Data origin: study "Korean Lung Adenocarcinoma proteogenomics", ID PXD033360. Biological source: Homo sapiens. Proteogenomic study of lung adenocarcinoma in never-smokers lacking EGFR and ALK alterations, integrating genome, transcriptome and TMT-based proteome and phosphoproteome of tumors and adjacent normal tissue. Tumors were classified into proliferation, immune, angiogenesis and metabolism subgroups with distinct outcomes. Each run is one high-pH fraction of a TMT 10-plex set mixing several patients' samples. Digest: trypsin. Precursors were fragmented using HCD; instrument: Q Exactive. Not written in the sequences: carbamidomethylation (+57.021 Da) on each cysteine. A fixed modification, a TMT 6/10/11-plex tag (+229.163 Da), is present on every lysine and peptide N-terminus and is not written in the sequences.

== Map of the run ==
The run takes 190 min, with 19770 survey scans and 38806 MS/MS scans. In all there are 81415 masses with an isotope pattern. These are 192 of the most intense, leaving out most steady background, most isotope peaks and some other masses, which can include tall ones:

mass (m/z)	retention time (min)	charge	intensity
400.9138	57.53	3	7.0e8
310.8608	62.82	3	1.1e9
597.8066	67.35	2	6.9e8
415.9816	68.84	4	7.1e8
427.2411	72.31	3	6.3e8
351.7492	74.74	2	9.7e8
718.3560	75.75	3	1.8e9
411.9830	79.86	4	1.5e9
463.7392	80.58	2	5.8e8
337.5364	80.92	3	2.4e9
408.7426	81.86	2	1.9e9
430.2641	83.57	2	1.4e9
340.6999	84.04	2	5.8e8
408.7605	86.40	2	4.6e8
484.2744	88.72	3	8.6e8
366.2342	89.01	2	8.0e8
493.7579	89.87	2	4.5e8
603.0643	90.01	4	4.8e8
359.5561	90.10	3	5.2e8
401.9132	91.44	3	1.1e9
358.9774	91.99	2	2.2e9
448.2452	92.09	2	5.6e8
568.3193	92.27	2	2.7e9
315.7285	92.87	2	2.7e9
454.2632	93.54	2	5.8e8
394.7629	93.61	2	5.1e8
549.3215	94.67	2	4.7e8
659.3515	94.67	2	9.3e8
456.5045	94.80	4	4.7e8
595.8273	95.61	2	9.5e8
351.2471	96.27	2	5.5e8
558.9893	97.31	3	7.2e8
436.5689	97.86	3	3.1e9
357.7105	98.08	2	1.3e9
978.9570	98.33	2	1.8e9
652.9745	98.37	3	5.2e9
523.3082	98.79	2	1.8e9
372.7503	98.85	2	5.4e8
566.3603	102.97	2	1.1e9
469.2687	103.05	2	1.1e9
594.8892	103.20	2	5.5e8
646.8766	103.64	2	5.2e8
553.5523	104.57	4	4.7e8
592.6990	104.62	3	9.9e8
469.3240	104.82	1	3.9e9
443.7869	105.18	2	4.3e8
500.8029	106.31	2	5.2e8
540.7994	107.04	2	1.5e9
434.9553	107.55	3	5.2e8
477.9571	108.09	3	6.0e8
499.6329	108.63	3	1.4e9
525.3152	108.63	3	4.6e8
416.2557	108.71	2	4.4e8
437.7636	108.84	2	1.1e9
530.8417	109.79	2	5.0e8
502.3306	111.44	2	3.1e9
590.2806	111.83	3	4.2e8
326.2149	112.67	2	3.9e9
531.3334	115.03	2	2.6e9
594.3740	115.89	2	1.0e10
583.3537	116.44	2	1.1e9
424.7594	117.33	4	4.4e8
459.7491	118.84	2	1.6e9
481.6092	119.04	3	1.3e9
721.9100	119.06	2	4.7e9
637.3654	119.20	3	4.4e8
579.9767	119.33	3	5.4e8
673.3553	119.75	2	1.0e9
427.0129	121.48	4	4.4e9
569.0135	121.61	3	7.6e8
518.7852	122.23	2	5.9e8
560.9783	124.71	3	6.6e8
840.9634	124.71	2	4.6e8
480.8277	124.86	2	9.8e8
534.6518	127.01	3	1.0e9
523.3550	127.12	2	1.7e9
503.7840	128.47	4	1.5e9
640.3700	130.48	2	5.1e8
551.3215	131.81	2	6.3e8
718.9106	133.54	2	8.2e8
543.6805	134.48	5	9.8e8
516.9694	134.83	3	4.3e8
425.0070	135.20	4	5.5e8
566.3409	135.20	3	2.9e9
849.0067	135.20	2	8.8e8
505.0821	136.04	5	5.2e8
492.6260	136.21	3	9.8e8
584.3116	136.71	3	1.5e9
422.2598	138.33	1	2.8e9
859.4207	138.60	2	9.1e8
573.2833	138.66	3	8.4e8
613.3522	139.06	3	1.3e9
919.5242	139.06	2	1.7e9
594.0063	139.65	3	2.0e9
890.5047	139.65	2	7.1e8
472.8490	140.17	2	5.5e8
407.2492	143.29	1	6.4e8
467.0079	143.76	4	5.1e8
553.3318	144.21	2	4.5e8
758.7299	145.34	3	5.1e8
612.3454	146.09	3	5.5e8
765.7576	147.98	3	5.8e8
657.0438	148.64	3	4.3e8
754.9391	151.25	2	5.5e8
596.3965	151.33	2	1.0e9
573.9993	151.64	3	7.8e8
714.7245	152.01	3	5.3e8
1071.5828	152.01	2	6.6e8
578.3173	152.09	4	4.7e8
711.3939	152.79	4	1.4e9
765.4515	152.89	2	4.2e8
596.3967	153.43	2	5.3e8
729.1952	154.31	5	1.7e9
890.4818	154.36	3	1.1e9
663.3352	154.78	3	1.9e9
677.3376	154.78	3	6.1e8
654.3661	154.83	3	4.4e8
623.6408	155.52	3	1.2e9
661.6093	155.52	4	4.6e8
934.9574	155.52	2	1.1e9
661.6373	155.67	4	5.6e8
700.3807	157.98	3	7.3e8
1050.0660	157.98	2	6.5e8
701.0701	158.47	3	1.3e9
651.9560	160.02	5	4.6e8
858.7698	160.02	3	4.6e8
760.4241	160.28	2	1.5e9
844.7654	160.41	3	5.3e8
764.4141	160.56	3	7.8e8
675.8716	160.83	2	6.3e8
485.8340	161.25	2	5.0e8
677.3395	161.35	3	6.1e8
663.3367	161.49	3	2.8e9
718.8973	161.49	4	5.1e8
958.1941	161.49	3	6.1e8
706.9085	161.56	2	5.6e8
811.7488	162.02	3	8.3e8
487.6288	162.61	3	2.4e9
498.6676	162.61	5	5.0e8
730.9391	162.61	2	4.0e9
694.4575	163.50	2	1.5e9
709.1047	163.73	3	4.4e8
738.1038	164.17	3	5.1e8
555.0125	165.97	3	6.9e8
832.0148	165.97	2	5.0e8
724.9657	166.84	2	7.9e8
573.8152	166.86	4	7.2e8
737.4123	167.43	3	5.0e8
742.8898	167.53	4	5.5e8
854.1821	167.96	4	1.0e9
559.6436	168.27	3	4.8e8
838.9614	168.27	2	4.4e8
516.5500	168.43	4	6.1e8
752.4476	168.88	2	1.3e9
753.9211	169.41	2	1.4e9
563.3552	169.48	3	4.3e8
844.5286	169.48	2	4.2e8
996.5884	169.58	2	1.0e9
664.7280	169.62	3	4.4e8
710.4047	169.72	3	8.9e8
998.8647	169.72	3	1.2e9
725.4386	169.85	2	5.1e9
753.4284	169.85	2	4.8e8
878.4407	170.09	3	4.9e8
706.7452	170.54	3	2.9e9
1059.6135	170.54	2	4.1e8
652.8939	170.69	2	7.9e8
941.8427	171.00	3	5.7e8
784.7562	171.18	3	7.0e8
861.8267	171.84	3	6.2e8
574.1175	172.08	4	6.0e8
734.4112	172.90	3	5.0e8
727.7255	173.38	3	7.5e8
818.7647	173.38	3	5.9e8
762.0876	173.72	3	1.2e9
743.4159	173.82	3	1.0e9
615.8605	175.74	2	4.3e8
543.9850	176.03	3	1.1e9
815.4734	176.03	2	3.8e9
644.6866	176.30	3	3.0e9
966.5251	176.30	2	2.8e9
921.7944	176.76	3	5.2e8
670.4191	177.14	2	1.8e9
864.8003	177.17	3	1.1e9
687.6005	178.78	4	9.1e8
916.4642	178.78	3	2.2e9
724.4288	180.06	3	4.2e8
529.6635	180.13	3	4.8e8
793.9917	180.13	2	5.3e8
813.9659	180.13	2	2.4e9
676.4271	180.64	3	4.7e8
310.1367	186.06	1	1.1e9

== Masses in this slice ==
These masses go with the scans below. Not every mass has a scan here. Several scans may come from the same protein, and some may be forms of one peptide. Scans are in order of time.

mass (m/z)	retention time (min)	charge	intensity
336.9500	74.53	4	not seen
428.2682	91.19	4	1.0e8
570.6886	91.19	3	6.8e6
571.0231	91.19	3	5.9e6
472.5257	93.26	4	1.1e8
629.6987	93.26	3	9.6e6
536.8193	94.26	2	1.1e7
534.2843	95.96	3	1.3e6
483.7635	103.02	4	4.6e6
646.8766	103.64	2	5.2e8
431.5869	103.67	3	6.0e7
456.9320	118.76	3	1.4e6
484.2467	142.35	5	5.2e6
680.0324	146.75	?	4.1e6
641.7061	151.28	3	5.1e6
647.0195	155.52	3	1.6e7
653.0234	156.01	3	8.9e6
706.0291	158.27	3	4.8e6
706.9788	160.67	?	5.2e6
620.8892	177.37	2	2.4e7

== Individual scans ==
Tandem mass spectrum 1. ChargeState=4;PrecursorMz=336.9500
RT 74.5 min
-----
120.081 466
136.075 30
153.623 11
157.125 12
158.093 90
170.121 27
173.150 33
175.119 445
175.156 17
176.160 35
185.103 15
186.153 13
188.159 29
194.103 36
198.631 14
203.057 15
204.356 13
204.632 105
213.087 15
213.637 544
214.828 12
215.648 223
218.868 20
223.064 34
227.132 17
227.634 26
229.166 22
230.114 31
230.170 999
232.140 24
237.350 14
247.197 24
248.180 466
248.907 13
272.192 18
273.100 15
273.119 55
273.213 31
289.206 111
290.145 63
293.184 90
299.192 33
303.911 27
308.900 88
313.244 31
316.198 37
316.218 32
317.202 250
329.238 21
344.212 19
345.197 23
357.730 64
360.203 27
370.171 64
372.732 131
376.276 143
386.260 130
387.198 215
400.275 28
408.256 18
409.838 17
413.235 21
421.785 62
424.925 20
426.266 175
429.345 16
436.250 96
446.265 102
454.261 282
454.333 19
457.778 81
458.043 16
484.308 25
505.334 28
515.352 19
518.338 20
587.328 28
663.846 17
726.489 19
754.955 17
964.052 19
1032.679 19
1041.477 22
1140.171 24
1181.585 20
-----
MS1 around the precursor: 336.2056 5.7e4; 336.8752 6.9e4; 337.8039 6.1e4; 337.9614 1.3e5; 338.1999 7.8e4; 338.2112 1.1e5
Top candidate: SHFKPDR
Estimated confidence: 99%
Source protein: Secernin-3 (SCRN3, Q0VDG4)
Explained peaks:
imm. F: 120.081
y(1)-NH3: 158.093
y(1): 175.119
y(3)++: 194.103
b(2)++: 227.634
tag ion: 230.170
y(2)-NH3: 273.119
a(1): 289.206
y(2): 290.145
b(1): 317.202
y(3)-NH3: 370.171
y(4)++: 372.732
y(3): 387.198
a(2): 426.266
b(2)-H2O: 436.250
y(5)++: 446.265
b(2): 454.261

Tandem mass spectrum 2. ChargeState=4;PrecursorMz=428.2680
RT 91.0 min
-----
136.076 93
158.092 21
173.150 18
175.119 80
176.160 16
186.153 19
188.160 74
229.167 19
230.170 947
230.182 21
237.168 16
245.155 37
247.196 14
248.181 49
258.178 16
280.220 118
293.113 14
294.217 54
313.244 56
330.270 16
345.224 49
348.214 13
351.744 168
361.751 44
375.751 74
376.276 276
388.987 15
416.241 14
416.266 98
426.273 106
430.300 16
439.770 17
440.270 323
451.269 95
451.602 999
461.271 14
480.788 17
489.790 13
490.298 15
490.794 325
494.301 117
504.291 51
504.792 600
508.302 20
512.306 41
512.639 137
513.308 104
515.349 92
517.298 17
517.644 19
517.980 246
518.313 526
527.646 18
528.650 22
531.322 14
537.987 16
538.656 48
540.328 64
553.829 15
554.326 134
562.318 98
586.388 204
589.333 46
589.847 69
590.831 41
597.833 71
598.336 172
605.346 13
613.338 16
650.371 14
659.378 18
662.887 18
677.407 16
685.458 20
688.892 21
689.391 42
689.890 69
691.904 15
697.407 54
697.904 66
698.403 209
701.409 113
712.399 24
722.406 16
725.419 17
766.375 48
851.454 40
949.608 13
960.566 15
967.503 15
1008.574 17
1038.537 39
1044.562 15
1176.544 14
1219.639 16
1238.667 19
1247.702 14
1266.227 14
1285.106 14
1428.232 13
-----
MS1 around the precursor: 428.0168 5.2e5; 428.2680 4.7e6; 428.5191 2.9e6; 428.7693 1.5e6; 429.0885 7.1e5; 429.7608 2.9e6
Top candidate: KYEEVARK
Estimated confidence: 99%
Source protein: Tropomyosin alpha-4 chain (TPM4, P67936) (or a close relative)
Explained peaks:
imm. Y: 136.076
tag ion: 230.170
y(2)-NH3++: 258.178
b(1)++: 294.217
y(4)++: 351.744
b(2)++: 375.751
y(1): 376.276
y(5)++: 416.266
b(3)++: 440.270
y(6)++: 480.788
b(4)++: 504.792
y(2)-NH3: 515.349
b(5)++: 554.326
y(7)++: 562.318
y(3)-NH3: 586.388
b(6)++: 589.847
b(7)-NH3++: 659.378
y(4)-NH3: 685.458
y(6): 960.566
b(4): 1008.574

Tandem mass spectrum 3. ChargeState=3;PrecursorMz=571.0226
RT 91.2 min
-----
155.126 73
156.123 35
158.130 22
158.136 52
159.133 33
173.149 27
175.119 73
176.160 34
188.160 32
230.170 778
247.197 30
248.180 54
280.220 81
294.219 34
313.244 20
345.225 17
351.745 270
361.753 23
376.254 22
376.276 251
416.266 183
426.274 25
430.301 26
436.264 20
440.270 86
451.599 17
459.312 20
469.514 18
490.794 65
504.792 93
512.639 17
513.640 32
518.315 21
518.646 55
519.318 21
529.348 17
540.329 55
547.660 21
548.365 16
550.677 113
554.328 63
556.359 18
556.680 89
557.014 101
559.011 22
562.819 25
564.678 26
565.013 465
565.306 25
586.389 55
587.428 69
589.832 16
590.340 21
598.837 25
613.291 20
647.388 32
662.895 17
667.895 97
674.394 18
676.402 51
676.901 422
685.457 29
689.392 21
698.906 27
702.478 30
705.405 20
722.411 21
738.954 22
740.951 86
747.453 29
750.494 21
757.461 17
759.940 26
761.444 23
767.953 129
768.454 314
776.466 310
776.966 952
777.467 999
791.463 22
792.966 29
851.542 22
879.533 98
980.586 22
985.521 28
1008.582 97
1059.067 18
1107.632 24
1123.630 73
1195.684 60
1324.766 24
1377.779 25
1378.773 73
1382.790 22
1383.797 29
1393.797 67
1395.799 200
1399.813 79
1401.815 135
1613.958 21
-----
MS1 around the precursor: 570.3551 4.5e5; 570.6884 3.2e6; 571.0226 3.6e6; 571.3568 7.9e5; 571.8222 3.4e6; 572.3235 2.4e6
Top candidate: KYEEVARK isolated at M+1
Estimated confidence: 98%
Source protein: Tropomyosin alpha-4 chain (TPM4, P67936) (or a close relative)
Explained peaks:
tag ion: 230.170
b(1)++: 294.219
y(4)++: 351.745
y(1): 376.276
y(5)++: 416.266
b(3)++: 440.270
b(4)++: 504.792
b(5)++: 554.328
precursor-NH3+++: 565.013
y(3)-NH3: 586.389
b(1): 587.428
b(7)++: 667.895
y(4)-NH3: 685.457
y(4): 702.478
b(2): 750.494
a(3): 851.542
b(3): 879.533
a(4): 980.586
b(4): 1008.582
y(7): 1123.630

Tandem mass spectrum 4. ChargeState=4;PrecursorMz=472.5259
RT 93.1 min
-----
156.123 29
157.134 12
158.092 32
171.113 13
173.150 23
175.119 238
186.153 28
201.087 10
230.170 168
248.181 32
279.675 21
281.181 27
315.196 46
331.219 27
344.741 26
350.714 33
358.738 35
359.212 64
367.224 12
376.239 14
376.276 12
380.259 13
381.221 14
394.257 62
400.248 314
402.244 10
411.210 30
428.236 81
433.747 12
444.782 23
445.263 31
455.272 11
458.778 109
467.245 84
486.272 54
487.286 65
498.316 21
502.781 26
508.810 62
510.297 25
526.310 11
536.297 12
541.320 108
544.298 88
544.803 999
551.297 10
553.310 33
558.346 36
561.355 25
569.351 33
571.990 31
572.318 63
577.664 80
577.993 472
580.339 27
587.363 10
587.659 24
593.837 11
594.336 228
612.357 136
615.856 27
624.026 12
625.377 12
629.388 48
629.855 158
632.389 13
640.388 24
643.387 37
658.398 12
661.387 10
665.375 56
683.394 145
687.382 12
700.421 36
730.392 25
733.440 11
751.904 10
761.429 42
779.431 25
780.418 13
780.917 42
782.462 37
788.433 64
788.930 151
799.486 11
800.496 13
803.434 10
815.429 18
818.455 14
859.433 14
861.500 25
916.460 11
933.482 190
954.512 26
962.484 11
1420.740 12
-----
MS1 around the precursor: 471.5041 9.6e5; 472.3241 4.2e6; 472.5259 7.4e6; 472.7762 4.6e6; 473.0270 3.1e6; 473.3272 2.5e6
Top candidate: EKAEGDVAALNRR
Estimated confidence: 99%
Source protein: Tropomyosin alpha-4 chain (TPM4, P67936)
Explained peaks:
y(1)-NH3: 158.092
int(VA): 171.113
y(1): 175.119
int(AE): 201.087
tag ion: 230.170
y(4)++: 279.675
y(5)++: 315.196
y(2): 331.219
y(6)++: 350.714
b(2)++: 358.738
b(1): 359.212
b(3)++: 394.257
y(7)++: 400.248
y(3)-NH3: 428.236
y(3): 445.263
int(ALNR): 455.272
b(4)++: 458.778
y(9)++: 486.272
b(5)++: 487.286
y(12)+++: 510.297
y(4)-NH3: 541.320
b(6)++: 544.803
y(4): 558.346
b(7)++: 594.336
y(5)-NH3: 612.357
y(5): 629.388
b(8)++: 629.855
b(9)++: 665.375
y(6)-NH3: 683.394
y(6): 700.421
y(7)-NH3: 782.462
y(7): 799.486
y(9)-NH3: 954.512

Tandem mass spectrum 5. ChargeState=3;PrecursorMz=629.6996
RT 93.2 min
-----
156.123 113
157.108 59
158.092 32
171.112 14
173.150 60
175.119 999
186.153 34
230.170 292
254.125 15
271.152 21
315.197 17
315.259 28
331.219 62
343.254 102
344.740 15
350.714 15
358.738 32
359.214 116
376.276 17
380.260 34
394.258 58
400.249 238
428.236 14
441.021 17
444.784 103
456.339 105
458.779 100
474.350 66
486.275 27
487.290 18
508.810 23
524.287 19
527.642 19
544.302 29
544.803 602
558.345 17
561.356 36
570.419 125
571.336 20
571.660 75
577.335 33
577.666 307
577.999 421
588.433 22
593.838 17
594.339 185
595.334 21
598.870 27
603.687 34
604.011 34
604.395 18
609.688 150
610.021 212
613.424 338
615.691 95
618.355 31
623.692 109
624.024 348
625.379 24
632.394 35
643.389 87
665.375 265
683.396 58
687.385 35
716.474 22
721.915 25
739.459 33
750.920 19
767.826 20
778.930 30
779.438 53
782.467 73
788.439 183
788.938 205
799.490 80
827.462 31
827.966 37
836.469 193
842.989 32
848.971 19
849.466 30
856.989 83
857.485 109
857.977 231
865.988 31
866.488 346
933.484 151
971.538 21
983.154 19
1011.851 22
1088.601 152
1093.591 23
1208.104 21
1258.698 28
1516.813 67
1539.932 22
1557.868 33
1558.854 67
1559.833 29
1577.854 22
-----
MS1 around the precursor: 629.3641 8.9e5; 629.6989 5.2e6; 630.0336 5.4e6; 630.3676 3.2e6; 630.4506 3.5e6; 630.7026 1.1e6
Same neutral mass as scan 4, at another charge and at about the same time. Recurring here: scan 4's y(1), y(2), y(4), y(5)++, y(6)++, y(7), y(7)++ and y(9)++.
Top candidate: EKAEGDVAALNRR
Estimated confidence: 99%
Source protein: Tropomyosin alpha-4 chain (TPM4, P67936)
Explained peaks:
y(1)-H2O: 157.108
y(1)-NH3: 158.092
int(VA): 171.112
y(1): 175.119
tag ion: 230.170
int(NR): 271.152
y(5)++: 315.197
y(2): 331.219
y(6)++: 350.714
b(2)++: 358.738
b(1): 359.214
b(3)++: 394.258
y(7)++: 400.249
y(3)-NH3: 428.236
b(4)++: 458.779
y(9)++: 486.275
b(5)++: 487.290
b(6)++: 544.803
y(4): 558.345
b(7)++: 594.339
precursor-H2O+++: 623.692
precursor-NH3+++: 624.024
b(9)++: 665.375
y(6)-NH3: 683.396
b(2): 716.474
b(10)++: 721.915
y(7)-NH3: 782.467
y(7): 799.490
b(12)++: 856.989
b(12)++ isotope: 857.485
y(9): 971.538
b(6): 1088.601
b(8): 1258.698

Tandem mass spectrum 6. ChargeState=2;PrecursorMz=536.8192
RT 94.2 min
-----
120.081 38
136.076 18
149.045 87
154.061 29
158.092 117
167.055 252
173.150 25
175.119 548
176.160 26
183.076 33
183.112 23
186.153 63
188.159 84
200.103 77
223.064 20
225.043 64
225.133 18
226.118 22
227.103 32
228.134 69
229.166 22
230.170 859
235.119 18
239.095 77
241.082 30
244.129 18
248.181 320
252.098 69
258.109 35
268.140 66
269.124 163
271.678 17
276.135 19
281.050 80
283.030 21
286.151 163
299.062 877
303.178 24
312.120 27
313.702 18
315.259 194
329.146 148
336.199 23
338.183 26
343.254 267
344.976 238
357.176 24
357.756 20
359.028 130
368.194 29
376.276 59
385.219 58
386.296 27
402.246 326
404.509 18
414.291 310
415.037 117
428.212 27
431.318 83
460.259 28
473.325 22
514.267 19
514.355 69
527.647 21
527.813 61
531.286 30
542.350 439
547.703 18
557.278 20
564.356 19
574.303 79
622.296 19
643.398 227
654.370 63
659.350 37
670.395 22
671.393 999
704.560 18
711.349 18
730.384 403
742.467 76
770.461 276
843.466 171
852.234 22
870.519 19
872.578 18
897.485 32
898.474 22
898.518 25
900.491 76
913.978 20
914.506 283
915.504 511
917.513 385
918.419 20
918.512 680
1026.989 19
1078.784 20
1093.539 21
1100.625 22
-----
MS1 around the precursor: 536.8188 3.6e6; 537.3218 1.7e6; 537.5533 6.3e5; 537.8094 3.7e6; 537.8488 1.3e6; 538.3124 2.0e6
Top candidate: IAQEVQR
Estimated confidence: 99%
Source protein: Negative elongation factor C/D (NELFCD, Q8IXH7)
Explained peaks:
y(1)-NH3: 158.092
y(1): 175.119
tag ion: 230.170
y(2)-NH3: 286.151
y(2): 303.178
a(1): 315.259
int(AQE): 329.146
b(1): 343.254
int(QEV): 357.176
y(3)-NH3: 385.219
a(2): 386.296
y(3): 402.246
b(2): 414.291
int(AQEV): 428.212
y(4)-NH3: 514.267
a(3): 514.355
precursor-H2O++: 527.813
y(4): 531.286
b(3): 542.350
a(4): 643.398
b(4)-NH3: 654.370
y(5): 659.350
b(4): 671.393
y(6): 730.384
a(5): 742.467
b(5): 770.461
a(6): 870.519
b(6): 898.518

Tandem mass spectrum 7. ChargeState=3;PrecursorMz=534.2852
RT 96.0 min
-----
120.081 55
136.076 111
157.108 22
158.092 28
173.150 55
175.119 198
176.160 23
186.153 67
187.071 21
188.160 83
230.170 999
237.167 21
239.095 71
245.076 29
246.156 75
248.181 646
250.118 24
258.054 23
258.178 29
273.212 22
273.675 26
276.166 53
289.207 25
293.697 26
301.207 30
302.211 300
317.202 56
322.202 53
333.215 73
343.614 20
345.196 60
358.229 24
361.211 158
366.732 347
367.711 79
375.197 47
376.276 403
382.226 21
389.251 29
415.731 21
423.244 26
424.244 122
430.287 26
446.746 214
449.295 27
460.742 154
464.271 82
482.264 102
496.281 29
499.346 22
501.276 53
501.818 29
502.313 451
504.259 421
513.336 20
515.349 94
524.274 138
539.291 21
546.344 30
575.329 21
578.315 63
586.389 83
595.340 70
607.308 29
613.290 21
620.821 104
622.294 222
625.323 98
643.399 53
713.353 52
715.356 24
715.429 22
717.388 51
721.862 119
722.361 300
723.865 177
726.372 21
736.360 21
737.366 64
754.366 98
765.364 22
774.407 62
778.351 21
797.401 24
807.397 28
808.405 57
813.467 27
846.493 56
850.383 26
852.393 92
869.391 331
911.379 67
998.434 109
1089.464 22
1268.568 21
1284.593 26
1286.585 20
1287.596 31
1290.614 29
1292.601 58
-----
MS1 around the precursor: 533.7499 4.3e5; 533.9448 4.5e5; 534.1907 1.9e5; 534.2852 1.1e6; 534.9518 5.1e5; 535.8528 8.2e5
Top candidate: MYTEDEARK
Estimated confidence: 99%
Source protein: Acylphosphatase-2 (ACYP2, P14621)
Explained peaks:
imm. Y: 136.076
tag ion: 230.170
y(2)-NH3++: 258.178
y(3)-NH3++: 293.697
y(3)++: 302.211
a(1): 333.215
b(1): 361.211
y(4)++: 366.732
y(1): 376.276
y(5)-NH3++: 415.731
y(5)++: 424.244
a(2): 496.281
y(2)-NH3: 515.349
b(2): 524.274
y(7)++: 539.291
y(3)-NH3: 586.389
b(3)-H2O: 607.308
b(8)++: 613.290
y(8)++: 620.821
b(3): 625.323
y(4)-NH3: 715.429
a(4): 726.372
b(4)-H2O: 736.360
b(4): 754.366
b(5): 869.391
b(6): 998.434

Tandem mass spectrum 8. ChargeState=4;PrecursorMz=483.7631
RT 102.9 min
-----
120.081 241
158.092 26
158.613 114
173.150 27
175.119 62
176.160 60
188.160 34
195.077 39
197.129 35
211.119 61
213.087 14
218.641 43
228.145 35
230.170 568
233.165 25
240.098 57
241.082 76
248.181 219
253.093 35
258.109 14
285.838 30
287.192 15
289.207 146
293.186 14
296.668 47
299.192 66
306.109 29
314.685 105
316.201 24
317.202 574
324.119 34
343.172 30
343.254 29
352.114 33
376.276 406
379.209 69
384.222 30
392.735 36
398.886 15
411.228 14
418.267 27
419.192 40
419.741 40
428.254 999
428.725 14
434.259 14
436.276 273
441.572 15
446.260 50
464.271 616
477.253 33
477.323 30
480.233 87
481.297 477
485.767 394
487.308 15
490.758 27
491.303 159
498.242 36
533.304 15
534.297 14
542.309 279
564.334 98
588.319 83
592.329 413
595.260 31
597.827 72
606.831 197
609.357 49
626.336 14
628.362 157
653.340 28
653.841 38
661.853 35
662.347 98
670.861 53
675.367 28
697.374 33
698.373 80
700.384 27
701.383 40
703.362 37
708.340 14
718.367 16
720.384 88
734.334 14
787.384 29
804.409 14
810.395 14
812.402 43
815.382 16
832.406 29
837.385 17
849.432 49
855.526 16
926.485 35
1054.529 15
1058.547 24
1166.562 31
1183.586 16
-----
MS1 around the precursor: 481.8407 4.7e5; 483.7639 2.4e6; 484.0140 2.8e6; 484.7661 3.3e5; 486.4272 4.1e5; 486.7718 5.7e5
Top candidate: SFQQELDARHDK
Estimated confidence: 99%
Source protein: Translin-associated protein X (TSNAX, Q99598)
Explained peaks:
imm. F: 120.081
int(AR): 228.145
tag ion: 230.170
int(QE-H2O): 240.098
int(HD): 253.093
int(QE): 258.109
y(5)+++: 285.838
a(1): 289.207
y(3)++: 314.685
b(1): 317.202
int(DAR): 343.172
y(1): 376.276
y(4)-NH3++: 384.222
y(4)++: 392.735
y(5)-NH3++: 419.741
y(5)++: 428.254
a(2): 436.276
b(2)-H2O: 446.260
b(2): 464.271
y(6)-NH3++: 477.253
int(DARH): 480.233
y(6)++: 485.767
y(2): 491.303
y(7)-H2O++: 533.304
y(7)++: 542.309
a(3): 564.334
b(3): 592.329
y(8)-H2O++: 597.827
y(8)++: 606.831
y(3): 628.362
y(9)-H2O++: 661.853
y(9)-NH3++: 662.347
y(9)++: 670.861
b(4)-NH3: 703.362
b(4): 720.384
b(5)-NH3: 832.406
b(5): 849.432

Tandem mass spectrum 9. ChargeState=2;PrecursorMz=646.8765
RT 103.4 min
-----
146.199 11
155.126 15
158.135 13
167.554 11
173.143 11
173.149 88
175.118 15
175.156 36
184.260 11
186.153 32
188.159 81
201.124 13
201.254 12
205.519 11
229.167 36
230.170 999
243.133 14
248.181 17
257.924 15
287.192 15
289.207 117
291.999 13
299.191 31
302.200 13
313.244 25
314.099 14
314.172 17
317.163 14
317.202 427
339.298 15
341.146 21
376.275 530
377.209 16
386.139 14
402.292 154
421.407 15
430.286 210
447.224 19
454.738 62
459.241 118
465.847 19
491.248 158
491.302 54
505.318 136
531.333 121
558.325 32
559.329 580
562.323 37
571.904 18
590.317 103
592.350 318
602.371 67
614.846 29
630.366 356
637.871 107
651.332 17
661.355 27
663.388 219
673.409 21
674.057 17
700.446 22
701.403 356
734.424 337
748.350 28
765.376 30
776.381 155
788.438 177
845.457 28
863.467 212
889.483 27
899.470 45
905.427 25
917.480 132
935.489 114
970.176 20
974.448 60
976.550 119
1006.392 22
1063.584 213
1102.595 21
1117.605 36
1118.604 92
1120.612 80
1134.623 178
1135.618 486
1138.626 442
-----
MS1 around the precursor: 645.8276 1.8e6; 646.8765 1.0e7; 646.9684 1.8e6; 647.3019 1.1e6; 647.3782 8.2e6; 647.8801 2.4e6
Top candidate: SLEAASEK
Estimated confidence: 99%
Source protein: Tropomyosin alpha-4 chain (TPM4, P67936)
Explained peaks:
tag ion: 230.170
int(LE): 243.133
a(1): 289.207
int(LEA): 314.172
b(1): 317.202
y(1): 376.275
a(2): 402.292
b(2): 430.286
y(2): 505.318
a(3): 531.333
b(3): 559.329
y(3): 592.350
a(4): 602.371
b(4): 630.366
precursor-H2O++: 637.871
y(4): 663.388
a(5): 673.409
b(5): 701.403
y(5): 734.424
b(6): 788.438
y(6)-H2O: 845.457
y(6): 863.467
a(7): 889.483
b(7)-H2O: 899.470
b(7): 917.480
y(7): 976.550

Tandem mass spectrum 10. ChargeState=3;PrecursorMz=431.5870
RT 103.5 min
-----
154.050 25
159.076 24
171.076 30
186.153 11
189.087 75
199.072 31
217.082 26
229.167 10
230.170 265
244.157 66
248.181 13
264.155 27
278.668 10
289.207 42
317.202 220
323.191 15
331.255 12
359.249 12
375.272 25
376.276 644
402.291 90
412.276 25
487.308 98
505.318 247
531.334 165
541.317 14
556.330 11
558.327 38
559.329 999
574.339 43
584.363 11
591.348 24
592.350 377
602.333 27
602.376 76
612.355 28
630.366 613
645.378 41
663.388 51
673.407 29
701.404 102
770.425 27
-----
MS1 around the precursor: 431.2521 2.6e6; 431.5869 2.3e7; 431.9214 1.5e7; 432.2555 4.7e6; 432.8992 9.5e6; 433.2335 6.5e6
Same neutral mass as scan 9, in a different charge state and at about the same time. The peaks in common include that scan's b(1), b(3), b(4), b(5), y(1), y(2), y(3) and y(4).
Top candidate: SLEAASEK
Estimated confidence: 99%
Source protein: Tropomyosin alpha-4 chain (TPM4, P67936)
Explained peaks:
int(AS): 159.076
int(SE-CO): 189.087
int(SE-H2O): 199.072
int(SE): 217.082
tag ion: 230.170
y(2)-H2O++: 244.157
a(1): 289.207
b(1): 317.202
y(4)-H2O++: 323.191
y(1)-NH3: 359.249
y(1): 376.276
a(2): 402.291
b(2)-H2O: 412.276
y(2)-H2O: 487.308
y(2): 505.318
a(3): 531.334
b(3)-H2O: 541.317
b(3): 559.329
y(3)-H2O: 574.339
y(3): 592.350
a(4): 602.376
b(4)-H2O: 612.355
b(4): 630.366
y(4)-H2O: 645.378
y(4): 663.388
a(5): 673.407
b(5): 701.404
b(6)-H2O: 770.425

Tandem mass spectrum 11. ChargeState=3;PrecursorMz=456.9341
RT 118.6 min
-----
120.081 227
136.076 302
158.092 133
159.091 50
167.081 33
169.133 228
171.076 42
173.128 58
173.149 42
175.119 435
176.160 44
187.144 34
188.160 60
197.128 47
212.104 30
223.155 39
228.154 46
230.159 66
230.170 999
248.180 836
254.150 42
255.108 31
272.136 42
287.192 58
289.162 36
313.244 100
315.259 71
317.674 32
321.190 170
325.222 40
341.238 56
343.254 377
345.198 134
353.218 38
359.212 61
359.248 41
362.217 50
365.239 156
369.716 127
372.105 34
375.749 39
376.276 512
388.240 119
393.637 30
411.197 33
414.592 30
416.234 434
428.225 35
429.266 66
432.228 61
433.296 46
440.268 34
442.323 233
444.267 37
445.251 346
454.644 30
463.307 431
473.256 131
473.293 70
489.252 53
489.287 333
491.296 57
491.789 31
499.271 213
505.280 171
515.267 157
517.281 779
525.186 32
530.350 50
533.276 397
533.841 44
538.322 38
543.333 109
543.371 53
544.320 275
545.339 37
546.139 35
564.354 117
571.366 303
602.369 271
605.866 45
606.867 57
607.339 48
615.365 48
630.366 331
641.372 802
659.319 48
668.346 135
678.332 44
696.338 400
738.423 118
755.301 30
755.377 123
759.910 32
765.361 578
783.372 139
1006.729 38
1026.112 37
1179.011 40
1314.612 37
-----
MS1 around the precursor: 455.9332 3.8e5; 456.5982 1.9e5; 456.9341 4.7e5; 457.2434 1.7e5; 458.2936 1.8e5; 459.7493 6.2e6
Top candidate: GETLPPVGVNR isolated at M+1
Estimated confidence: 99%
Source protein: Acyl-coenzyme A thioesterase 1 (ACOT1, Q86TX2) (or a close relative)
Explained peaks:
y(1)-NH3: 158.092
y(1): 175.119
tag ion: 230.170
int(PVG): 254.150
y(2)-NH3: 272.136
b(1): 287.192
y(2): 289.162
y(6)++: 321.190
int(PVGV): 353.218
y(7)++: 369.716
a(2): 388.240
b(2): 416.234
y(4)-NH3: 428.225
y(4): 445.251
a(3): 489.287
b(3)-H2O: 499.271
b(3): 517.281
y(5): 544.320
a(4): 602.369
b(4): 630.366
y(6): 641.372
y(7): 738.423

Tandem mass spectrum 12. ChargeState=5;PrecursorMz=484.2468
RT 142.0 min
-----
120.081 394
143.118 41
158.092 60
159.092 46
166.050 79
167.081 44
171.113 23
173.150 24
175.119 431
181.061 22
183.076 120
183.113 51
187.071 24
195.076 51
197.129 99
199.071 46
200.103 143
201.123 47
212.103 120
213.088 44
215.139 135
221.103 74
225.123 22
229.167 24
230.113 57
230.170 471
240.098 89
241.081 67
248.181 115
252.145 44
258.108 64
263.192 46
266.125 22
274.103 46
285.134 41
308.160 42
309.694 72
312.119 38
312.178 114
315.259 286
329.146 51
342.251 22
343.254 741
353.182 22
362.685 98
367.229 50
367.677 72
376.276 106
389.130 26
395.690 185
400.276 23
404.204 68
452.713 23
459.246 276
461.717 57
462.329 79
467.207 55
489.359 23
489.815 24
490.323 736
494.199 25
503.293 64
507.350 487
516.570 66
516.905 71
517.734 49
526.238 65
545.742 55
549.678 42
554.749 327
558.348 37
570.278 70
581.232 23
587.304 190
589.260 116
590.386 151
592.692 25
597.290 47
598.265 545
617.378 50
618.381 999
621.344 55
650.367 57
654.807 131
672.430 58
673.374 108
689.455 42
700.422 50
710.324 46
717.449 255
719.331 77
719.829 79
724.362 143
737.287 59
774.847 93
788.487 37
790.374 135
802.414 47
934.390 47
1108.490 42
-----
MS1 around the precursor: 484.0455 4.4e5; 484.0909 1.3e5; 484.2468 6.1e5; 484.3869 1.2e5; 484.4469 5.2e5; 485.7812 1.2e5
Top candidate: IFQVAQELSGEDM(ox)HQFHR
Estimated confidence: 90%
Source protein: Translin-associated protein X (TSNAX, Q99598)
Explained peaks:
imm. F: 120.081
int(VA-CO): 143.118
y(1)-NH3: 158.092
int(VA): 171.113
y(1): 175.119
int(LS-H2O): 183.113
int(GE): 187.071
int(AQ): 200.103
int(LS): 201.123
int(QE-CO): 230.113
tag ion: 230.170
int(QE-H2O): 240.098
int(QE): 258.108
int(HQ): 266.125
int(SGE): 274.103
int(FH): 285.134
y(2): 312.178
a(1): 315.259
int(AQE): 329.146
b(1): 343.254
y(5)++: 362.685
int(SGED): 389.130
y(3): 459.246
a(2): 462.329
b(2): 490.323
y(4)-NH3: 570.278
y(4): 587.304
a(3): 590.386
b(3): 618.381
a(4): 689.455
b(4)-NH3: 700.422
b(4): 717.449
y(5): 724.362
b(5): 788.487
y(9)-CH4SO: 1108.490

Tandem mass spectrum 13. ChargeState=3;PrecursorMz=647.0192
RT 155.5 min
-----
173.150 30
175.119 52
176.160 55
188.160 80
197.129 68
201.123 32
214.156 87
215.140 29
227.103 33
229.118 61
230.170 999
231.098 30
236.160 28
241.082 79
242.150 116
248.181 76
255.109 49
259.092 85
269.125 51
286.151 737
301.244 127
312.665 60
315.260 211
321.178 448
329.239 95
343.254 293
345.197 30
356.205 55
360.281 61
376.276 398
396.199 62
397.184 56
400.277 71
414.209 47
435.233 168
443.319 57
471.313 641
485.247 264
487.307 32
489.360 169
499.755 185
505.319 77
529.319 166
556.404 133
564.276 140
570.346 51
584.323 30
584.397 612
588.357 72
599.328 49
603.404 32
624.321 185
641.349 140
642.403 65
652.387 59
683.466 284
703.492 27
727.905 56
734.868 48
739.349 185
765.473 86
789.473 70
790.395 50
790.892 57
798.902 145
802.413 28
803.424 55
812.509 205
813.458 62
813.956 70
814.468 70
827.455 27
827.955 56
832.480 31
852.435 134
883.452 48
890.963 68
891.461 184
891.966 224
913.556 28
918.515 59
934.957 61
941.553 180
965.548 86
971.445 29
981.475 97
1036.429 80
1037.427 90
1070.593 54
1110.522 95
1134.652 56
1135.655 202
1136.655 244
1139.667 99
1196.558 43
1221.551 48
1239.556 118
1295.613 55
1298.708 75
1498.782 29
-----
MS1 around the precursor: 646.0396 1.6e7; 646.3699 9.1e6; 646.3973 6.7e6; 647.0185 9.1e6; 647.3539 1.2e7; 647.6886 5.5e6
Top candidate: IQLVEEELDRAQE(-h2o)R
Estimated confidence: 90%
Source protein: Tropomyosin alpha-4 chain (TPM4, P67936) (or a close relative)
Explained peaks:
y(1): 175.119
int(VE-CO): 201.123
int(QL-CO): 214.156
int(VE): 229.118
tag ion: 230.170
int(EE-CO): 231.098
int(EE-H2O): 241.082
int(QL): 242.150
int(EE): 259.092
y(2)-NH3: 269.125
y(2): 286.151
y(5)-NH3++: 312.665
a(1): 315.260
y(5)++: 321.178
b(1): 343.254
int(RAQ): 356.205
y(3)-H2O: 396.199
y(3)-NH3: 397.184
y(3): 414.209
y(7)++: 435.233
a(2): 443.319
b(2): 471.313
y(4): 485.247
y(8)++: 499.755
a(3): 556.404
y(9)++: 564.276
b(3): 584.397
y(5)-NH3: 624.321
y(5): 641.349
b(4): 683.466
b(10)++: 727.905
y(12)++: 734.868
y(6)-NH3: 739.349
y(13)-NH3++: 790.395
y(13)-NH3++ isotope: 790.892
y(13)++: 798.902
b(5): 812.509
b(12)++: 827.455
y(7)-NH3: 852.435
a(6): 913.556
b(6): 941.553
y(8)-NH3: 981.475
b(7): 1070.593
y(9)-NH3: 1110.522
y(10)-NH3: 1239.556
b(9): 1298.708

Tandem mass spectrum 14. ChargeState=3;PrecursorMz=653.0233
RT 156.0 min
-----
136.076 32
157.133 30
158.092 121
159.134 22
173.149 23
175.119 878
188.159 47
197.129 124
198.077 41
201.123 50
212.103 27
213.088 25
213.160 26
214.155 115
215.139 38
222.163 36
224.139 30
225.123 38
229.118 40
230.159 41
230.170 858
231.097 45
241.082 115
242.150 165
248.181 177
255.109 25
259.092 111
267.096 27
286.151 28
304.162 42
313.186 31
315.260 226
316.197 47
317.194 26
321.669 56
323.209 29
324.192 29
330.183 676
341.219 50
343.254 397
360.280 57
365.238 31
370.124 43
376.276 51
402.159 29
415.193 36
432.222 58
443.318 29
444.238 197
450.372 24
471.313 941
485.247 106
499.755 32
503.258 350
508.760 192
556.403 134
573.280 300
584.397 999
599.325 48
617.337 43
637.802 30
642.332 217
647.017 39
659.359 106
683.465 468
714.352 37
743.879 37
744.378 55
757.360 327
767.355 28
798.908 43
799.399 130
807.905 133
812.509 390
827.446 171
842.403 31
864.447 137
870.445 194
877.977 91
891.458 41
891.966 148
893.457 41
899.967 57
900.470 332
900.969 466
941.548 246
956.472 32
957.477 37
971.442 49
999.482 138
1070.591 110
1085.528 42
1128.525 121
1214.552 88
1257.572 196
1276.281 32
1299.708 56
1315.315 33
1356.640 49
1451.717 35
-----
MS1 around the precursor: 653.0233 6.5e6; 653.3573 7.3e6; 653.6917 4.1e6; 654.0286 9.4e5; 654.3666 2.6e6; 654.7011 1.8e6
Relative to scan 13, this peptide measures about 18.01 Da heavier. Shared peaks include that scan's b(2), b(3), b(4), b(5), b(6), b(7), b(12)++ and y(1). Moved by the same mass, divided by the ion's charge: scan 13's y(2) to 304.162, y(3) to 432.222, y(4) to 503.258, y(5) to 659.359, y(5)++ to 330.183.
Top candidate: IQLVEEELDRAQER
Estimated confidence: 99%
Source protein: Tropomyosin alpha-4 chain (TPM4, P67936) (or a close relative)
Explained peaks:
y(1)-NH3: 158.092
y(1): 175.119
int(VE-CO): 201.123
int(LV): 213.160
int(QL-CO): 214.155
int(VE): 229.118
tag ion: 230.170
int(EE-CO): 231.097
int(EE-H2O): 241.082
int(QL): 242.150
int(EE): 259.092
y(2)-H2O: 286.151
y(2): 304.162
a(1): 315.260
y(5)-NH3++: 321.669
y(5)++: 330.183
int(QLV): 341.219
b(1): 343.254
y(3)-NH3: 415.193
y(3): 432.222
a(2): 443.318
y(7)++: 444.238
b(2): 471.313
y(4)-H2O: 485.247
y(8)-H2O++: 499.755
y(4): 503.258
y(8)++: 508.760
a(3): 556.403
y(9)++: 573.280
b(3): 584.397
y(10)++: 637.802
y(5)-NH3: 642.332
precursor-H2O+++: 647.017
y(5): 659.359
b(4): 683.465
y(12)++: 743.879
y(12)++ isotope: 744.378
y(6)-NH3: 757.360
y(13)-H2O++: 798.908
y(13)-NH3++: 799.399
y(13)++: 807.905
b(5): 812.509
b(12)++: 827.446
y(7)-NH3: 870.445
b(6): 941.548
y(8)-NH3: 999.482
b(7): 1070.591
y(9)-NH3: 1128.525
y(10)-NH3: 1257.572
y(11)-NH3: 1356.640

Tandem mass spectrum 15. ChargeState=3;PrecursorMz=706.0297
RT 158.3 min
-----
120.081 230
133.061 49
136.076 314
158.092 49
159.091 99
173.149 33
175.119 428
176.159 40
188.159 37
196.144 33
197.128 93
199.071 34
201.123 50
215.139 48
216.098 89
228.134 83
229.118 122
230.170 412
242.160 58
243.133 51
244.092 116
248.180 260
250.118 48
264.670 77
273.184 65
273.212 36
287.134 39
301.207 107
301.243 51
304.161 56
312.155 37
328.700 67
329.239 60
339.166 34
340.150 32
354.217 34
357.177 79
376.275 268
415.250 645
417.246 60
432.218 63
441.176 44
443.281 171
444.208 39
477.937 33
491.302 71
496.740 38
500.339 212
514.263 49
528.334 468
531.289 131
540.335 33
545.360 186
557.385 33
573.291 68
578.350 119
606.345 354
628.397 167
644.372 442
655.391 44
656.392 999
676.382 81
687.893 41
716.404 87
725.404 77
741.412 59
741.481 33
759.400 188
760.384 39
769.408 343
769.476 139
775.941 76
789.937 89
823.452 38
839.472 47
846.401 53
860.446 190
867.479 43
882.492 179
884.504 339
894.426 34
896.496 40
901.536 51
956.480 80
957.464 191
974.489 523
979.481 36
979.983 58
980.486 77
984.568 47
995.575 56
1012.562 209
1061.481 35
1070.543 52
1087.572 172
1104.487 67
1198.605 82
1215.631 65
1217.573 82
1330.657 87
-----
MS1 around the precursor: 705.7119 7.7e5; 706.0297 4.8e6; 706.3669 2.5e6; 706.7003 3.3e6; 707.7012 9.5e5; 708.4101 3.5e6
Top candidate: VNYYILEESWCVRR
Estimated confidence: 99%
Source protein: Protein C-mannosyl-transferase DPY19L1 (DPY19L1, Q2PZI1)
Explained peaks:
imm. Y: 136.076
y(1)-NH3: 158.092
imm. W: 159.091
y(1): 175.119
tag ion: 230.170
a(1): 301.243
b(1): 329.239
y(6)++: 432.218
int(NYY): 441.176
b(2): 443.281
y(7)++: 496.740
y(4)-NH3: 573.291
a(3): 578.350
b(3): 606.345
a(4): 741.412
b(4): 769.408
y(6)-NH3: 846.401
b(5): 882.492
y(13)++: 894.426
b(6): 995.575
y(8)-NH3: 1104.487
y(9)-NH3: 1217.573
y(10)-NH3: 1330.657

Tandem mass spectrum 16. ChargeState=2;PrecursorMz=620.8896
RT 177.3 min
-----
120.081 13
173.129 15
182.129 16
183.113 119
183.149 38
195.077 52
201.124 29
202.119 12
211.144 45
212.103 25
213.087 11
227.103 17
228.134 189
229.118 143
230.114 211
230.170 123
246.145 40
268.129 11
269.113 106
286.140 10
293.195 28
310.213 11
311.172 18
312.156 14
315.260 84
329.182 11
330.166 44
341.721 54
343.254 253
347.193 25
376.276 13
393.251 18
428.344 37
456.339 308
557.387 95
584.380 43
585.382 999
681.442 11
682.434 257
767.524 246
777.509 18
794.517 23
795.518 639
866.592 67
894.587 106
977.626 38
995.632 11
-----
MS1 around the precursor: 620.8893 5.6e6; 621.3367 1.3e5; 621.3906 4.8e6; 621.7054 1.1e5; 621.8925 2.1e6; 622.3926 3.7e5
Top candidate: LLEPLVTQV
Estimated confidence: 99%
Source protein: Catenin alpha-1 (CTNNA1, P35221) (or a close relative)
Explained peaks:
int(VT-CO): 173.129
int(VT-H2O): 183.113
int(PL-CO): 183.149
int(VT): 201.124
int(TQ-CO): 202.119
int(PL): 211.144
int(TQ-H2O): 212.103
int(EP): 227.103
y(2)-H2O: 228.134
y(2)-NH3: 229.118
int(TQ): 230.114
tag ion: 230.170
y(2): 246.145
int(PLV): 310.213
a(1): 315.260
y(3)-H2O: 329.182
y(3)-NH3: 330.166
b(1): 343.254
y(3): 347.193
a(2): 428.344
b(2): 456.339
a(3): 557.387
b(3): 585.382
b(4): 682.434
a(5): 767.524
b(5)-H2O: 777.509
b(5): 795.518
a(6): 866.592
b(6): 894.587
b(7)-H2O: 977.626
b(7): 995.632

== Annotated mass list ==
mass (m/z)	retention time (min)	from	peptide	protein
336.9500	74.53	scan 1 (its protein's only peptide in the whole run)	SHFKPDR	SCRN3 (rests on one peptide)
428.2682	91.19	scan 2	KYEEVARK	TPM4 (or a close relative)
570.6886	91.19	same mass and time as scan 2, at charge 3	KYEEVARK	TPM4 (or a close relative)
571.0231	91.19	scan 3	KYEEVARK isolated at M+1	TPM4 (or a close relative)
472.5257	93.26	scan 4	EKAEGDVAALNRR	TPM4
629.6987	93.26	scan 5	EKAEGDVAALNRR	TPM4
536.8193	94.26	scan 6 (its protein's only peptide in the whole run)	IAQEVQR	NELFCD (rests on one peptide)
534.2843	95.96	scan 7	MYTEDEARK	ACYP2
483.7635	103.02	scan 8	SFQQELDARHDK	TSNAX
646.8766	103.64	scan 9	SLEAASEK	TPM4
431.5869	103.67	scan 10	SLEAASEK	TPM4
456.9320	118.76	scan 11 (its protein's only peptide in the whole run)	GETLPPVGVNR isolated at M+1	ACOT1 (or a close relative) (rests on one peptide)
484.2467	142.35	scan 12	IFQVAQELSGEDM(ox)HQFHR	TSNAX
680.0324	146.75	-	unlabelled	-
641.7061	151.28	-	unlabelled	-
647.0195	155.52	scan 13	IQLVEEELDRAQE(-h2o)R	TPM4 (or a close relative)
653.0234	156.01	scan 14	IQLVEEELDRAQER	TPM4 (or a close relative)
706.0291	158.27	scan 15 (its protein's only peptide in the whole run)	VNYYILEESWCVRR	DPY19L1 (rests on one peptide)
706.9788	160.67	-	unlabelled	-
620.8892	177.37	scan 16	LLEPLVTQV	CTNNA1 (or a close relative)

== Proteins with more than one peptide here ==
- Scans 2, 3, 4, 5, 9, 10, 13 and 14: 4 peptides of Tropomyosin alpha-4 chain (TPM4, P67936). These scans cover residues 43-69, 125-132 and 170-177 of its 248 residues. 2 of the peptides could also come from a close relative.
- Scans 8 and 12: 2 peptides of Translin-associated protein X (TSNAX, Q99598). These scans cover residues 41-52 and 101-118 of its 290 residues.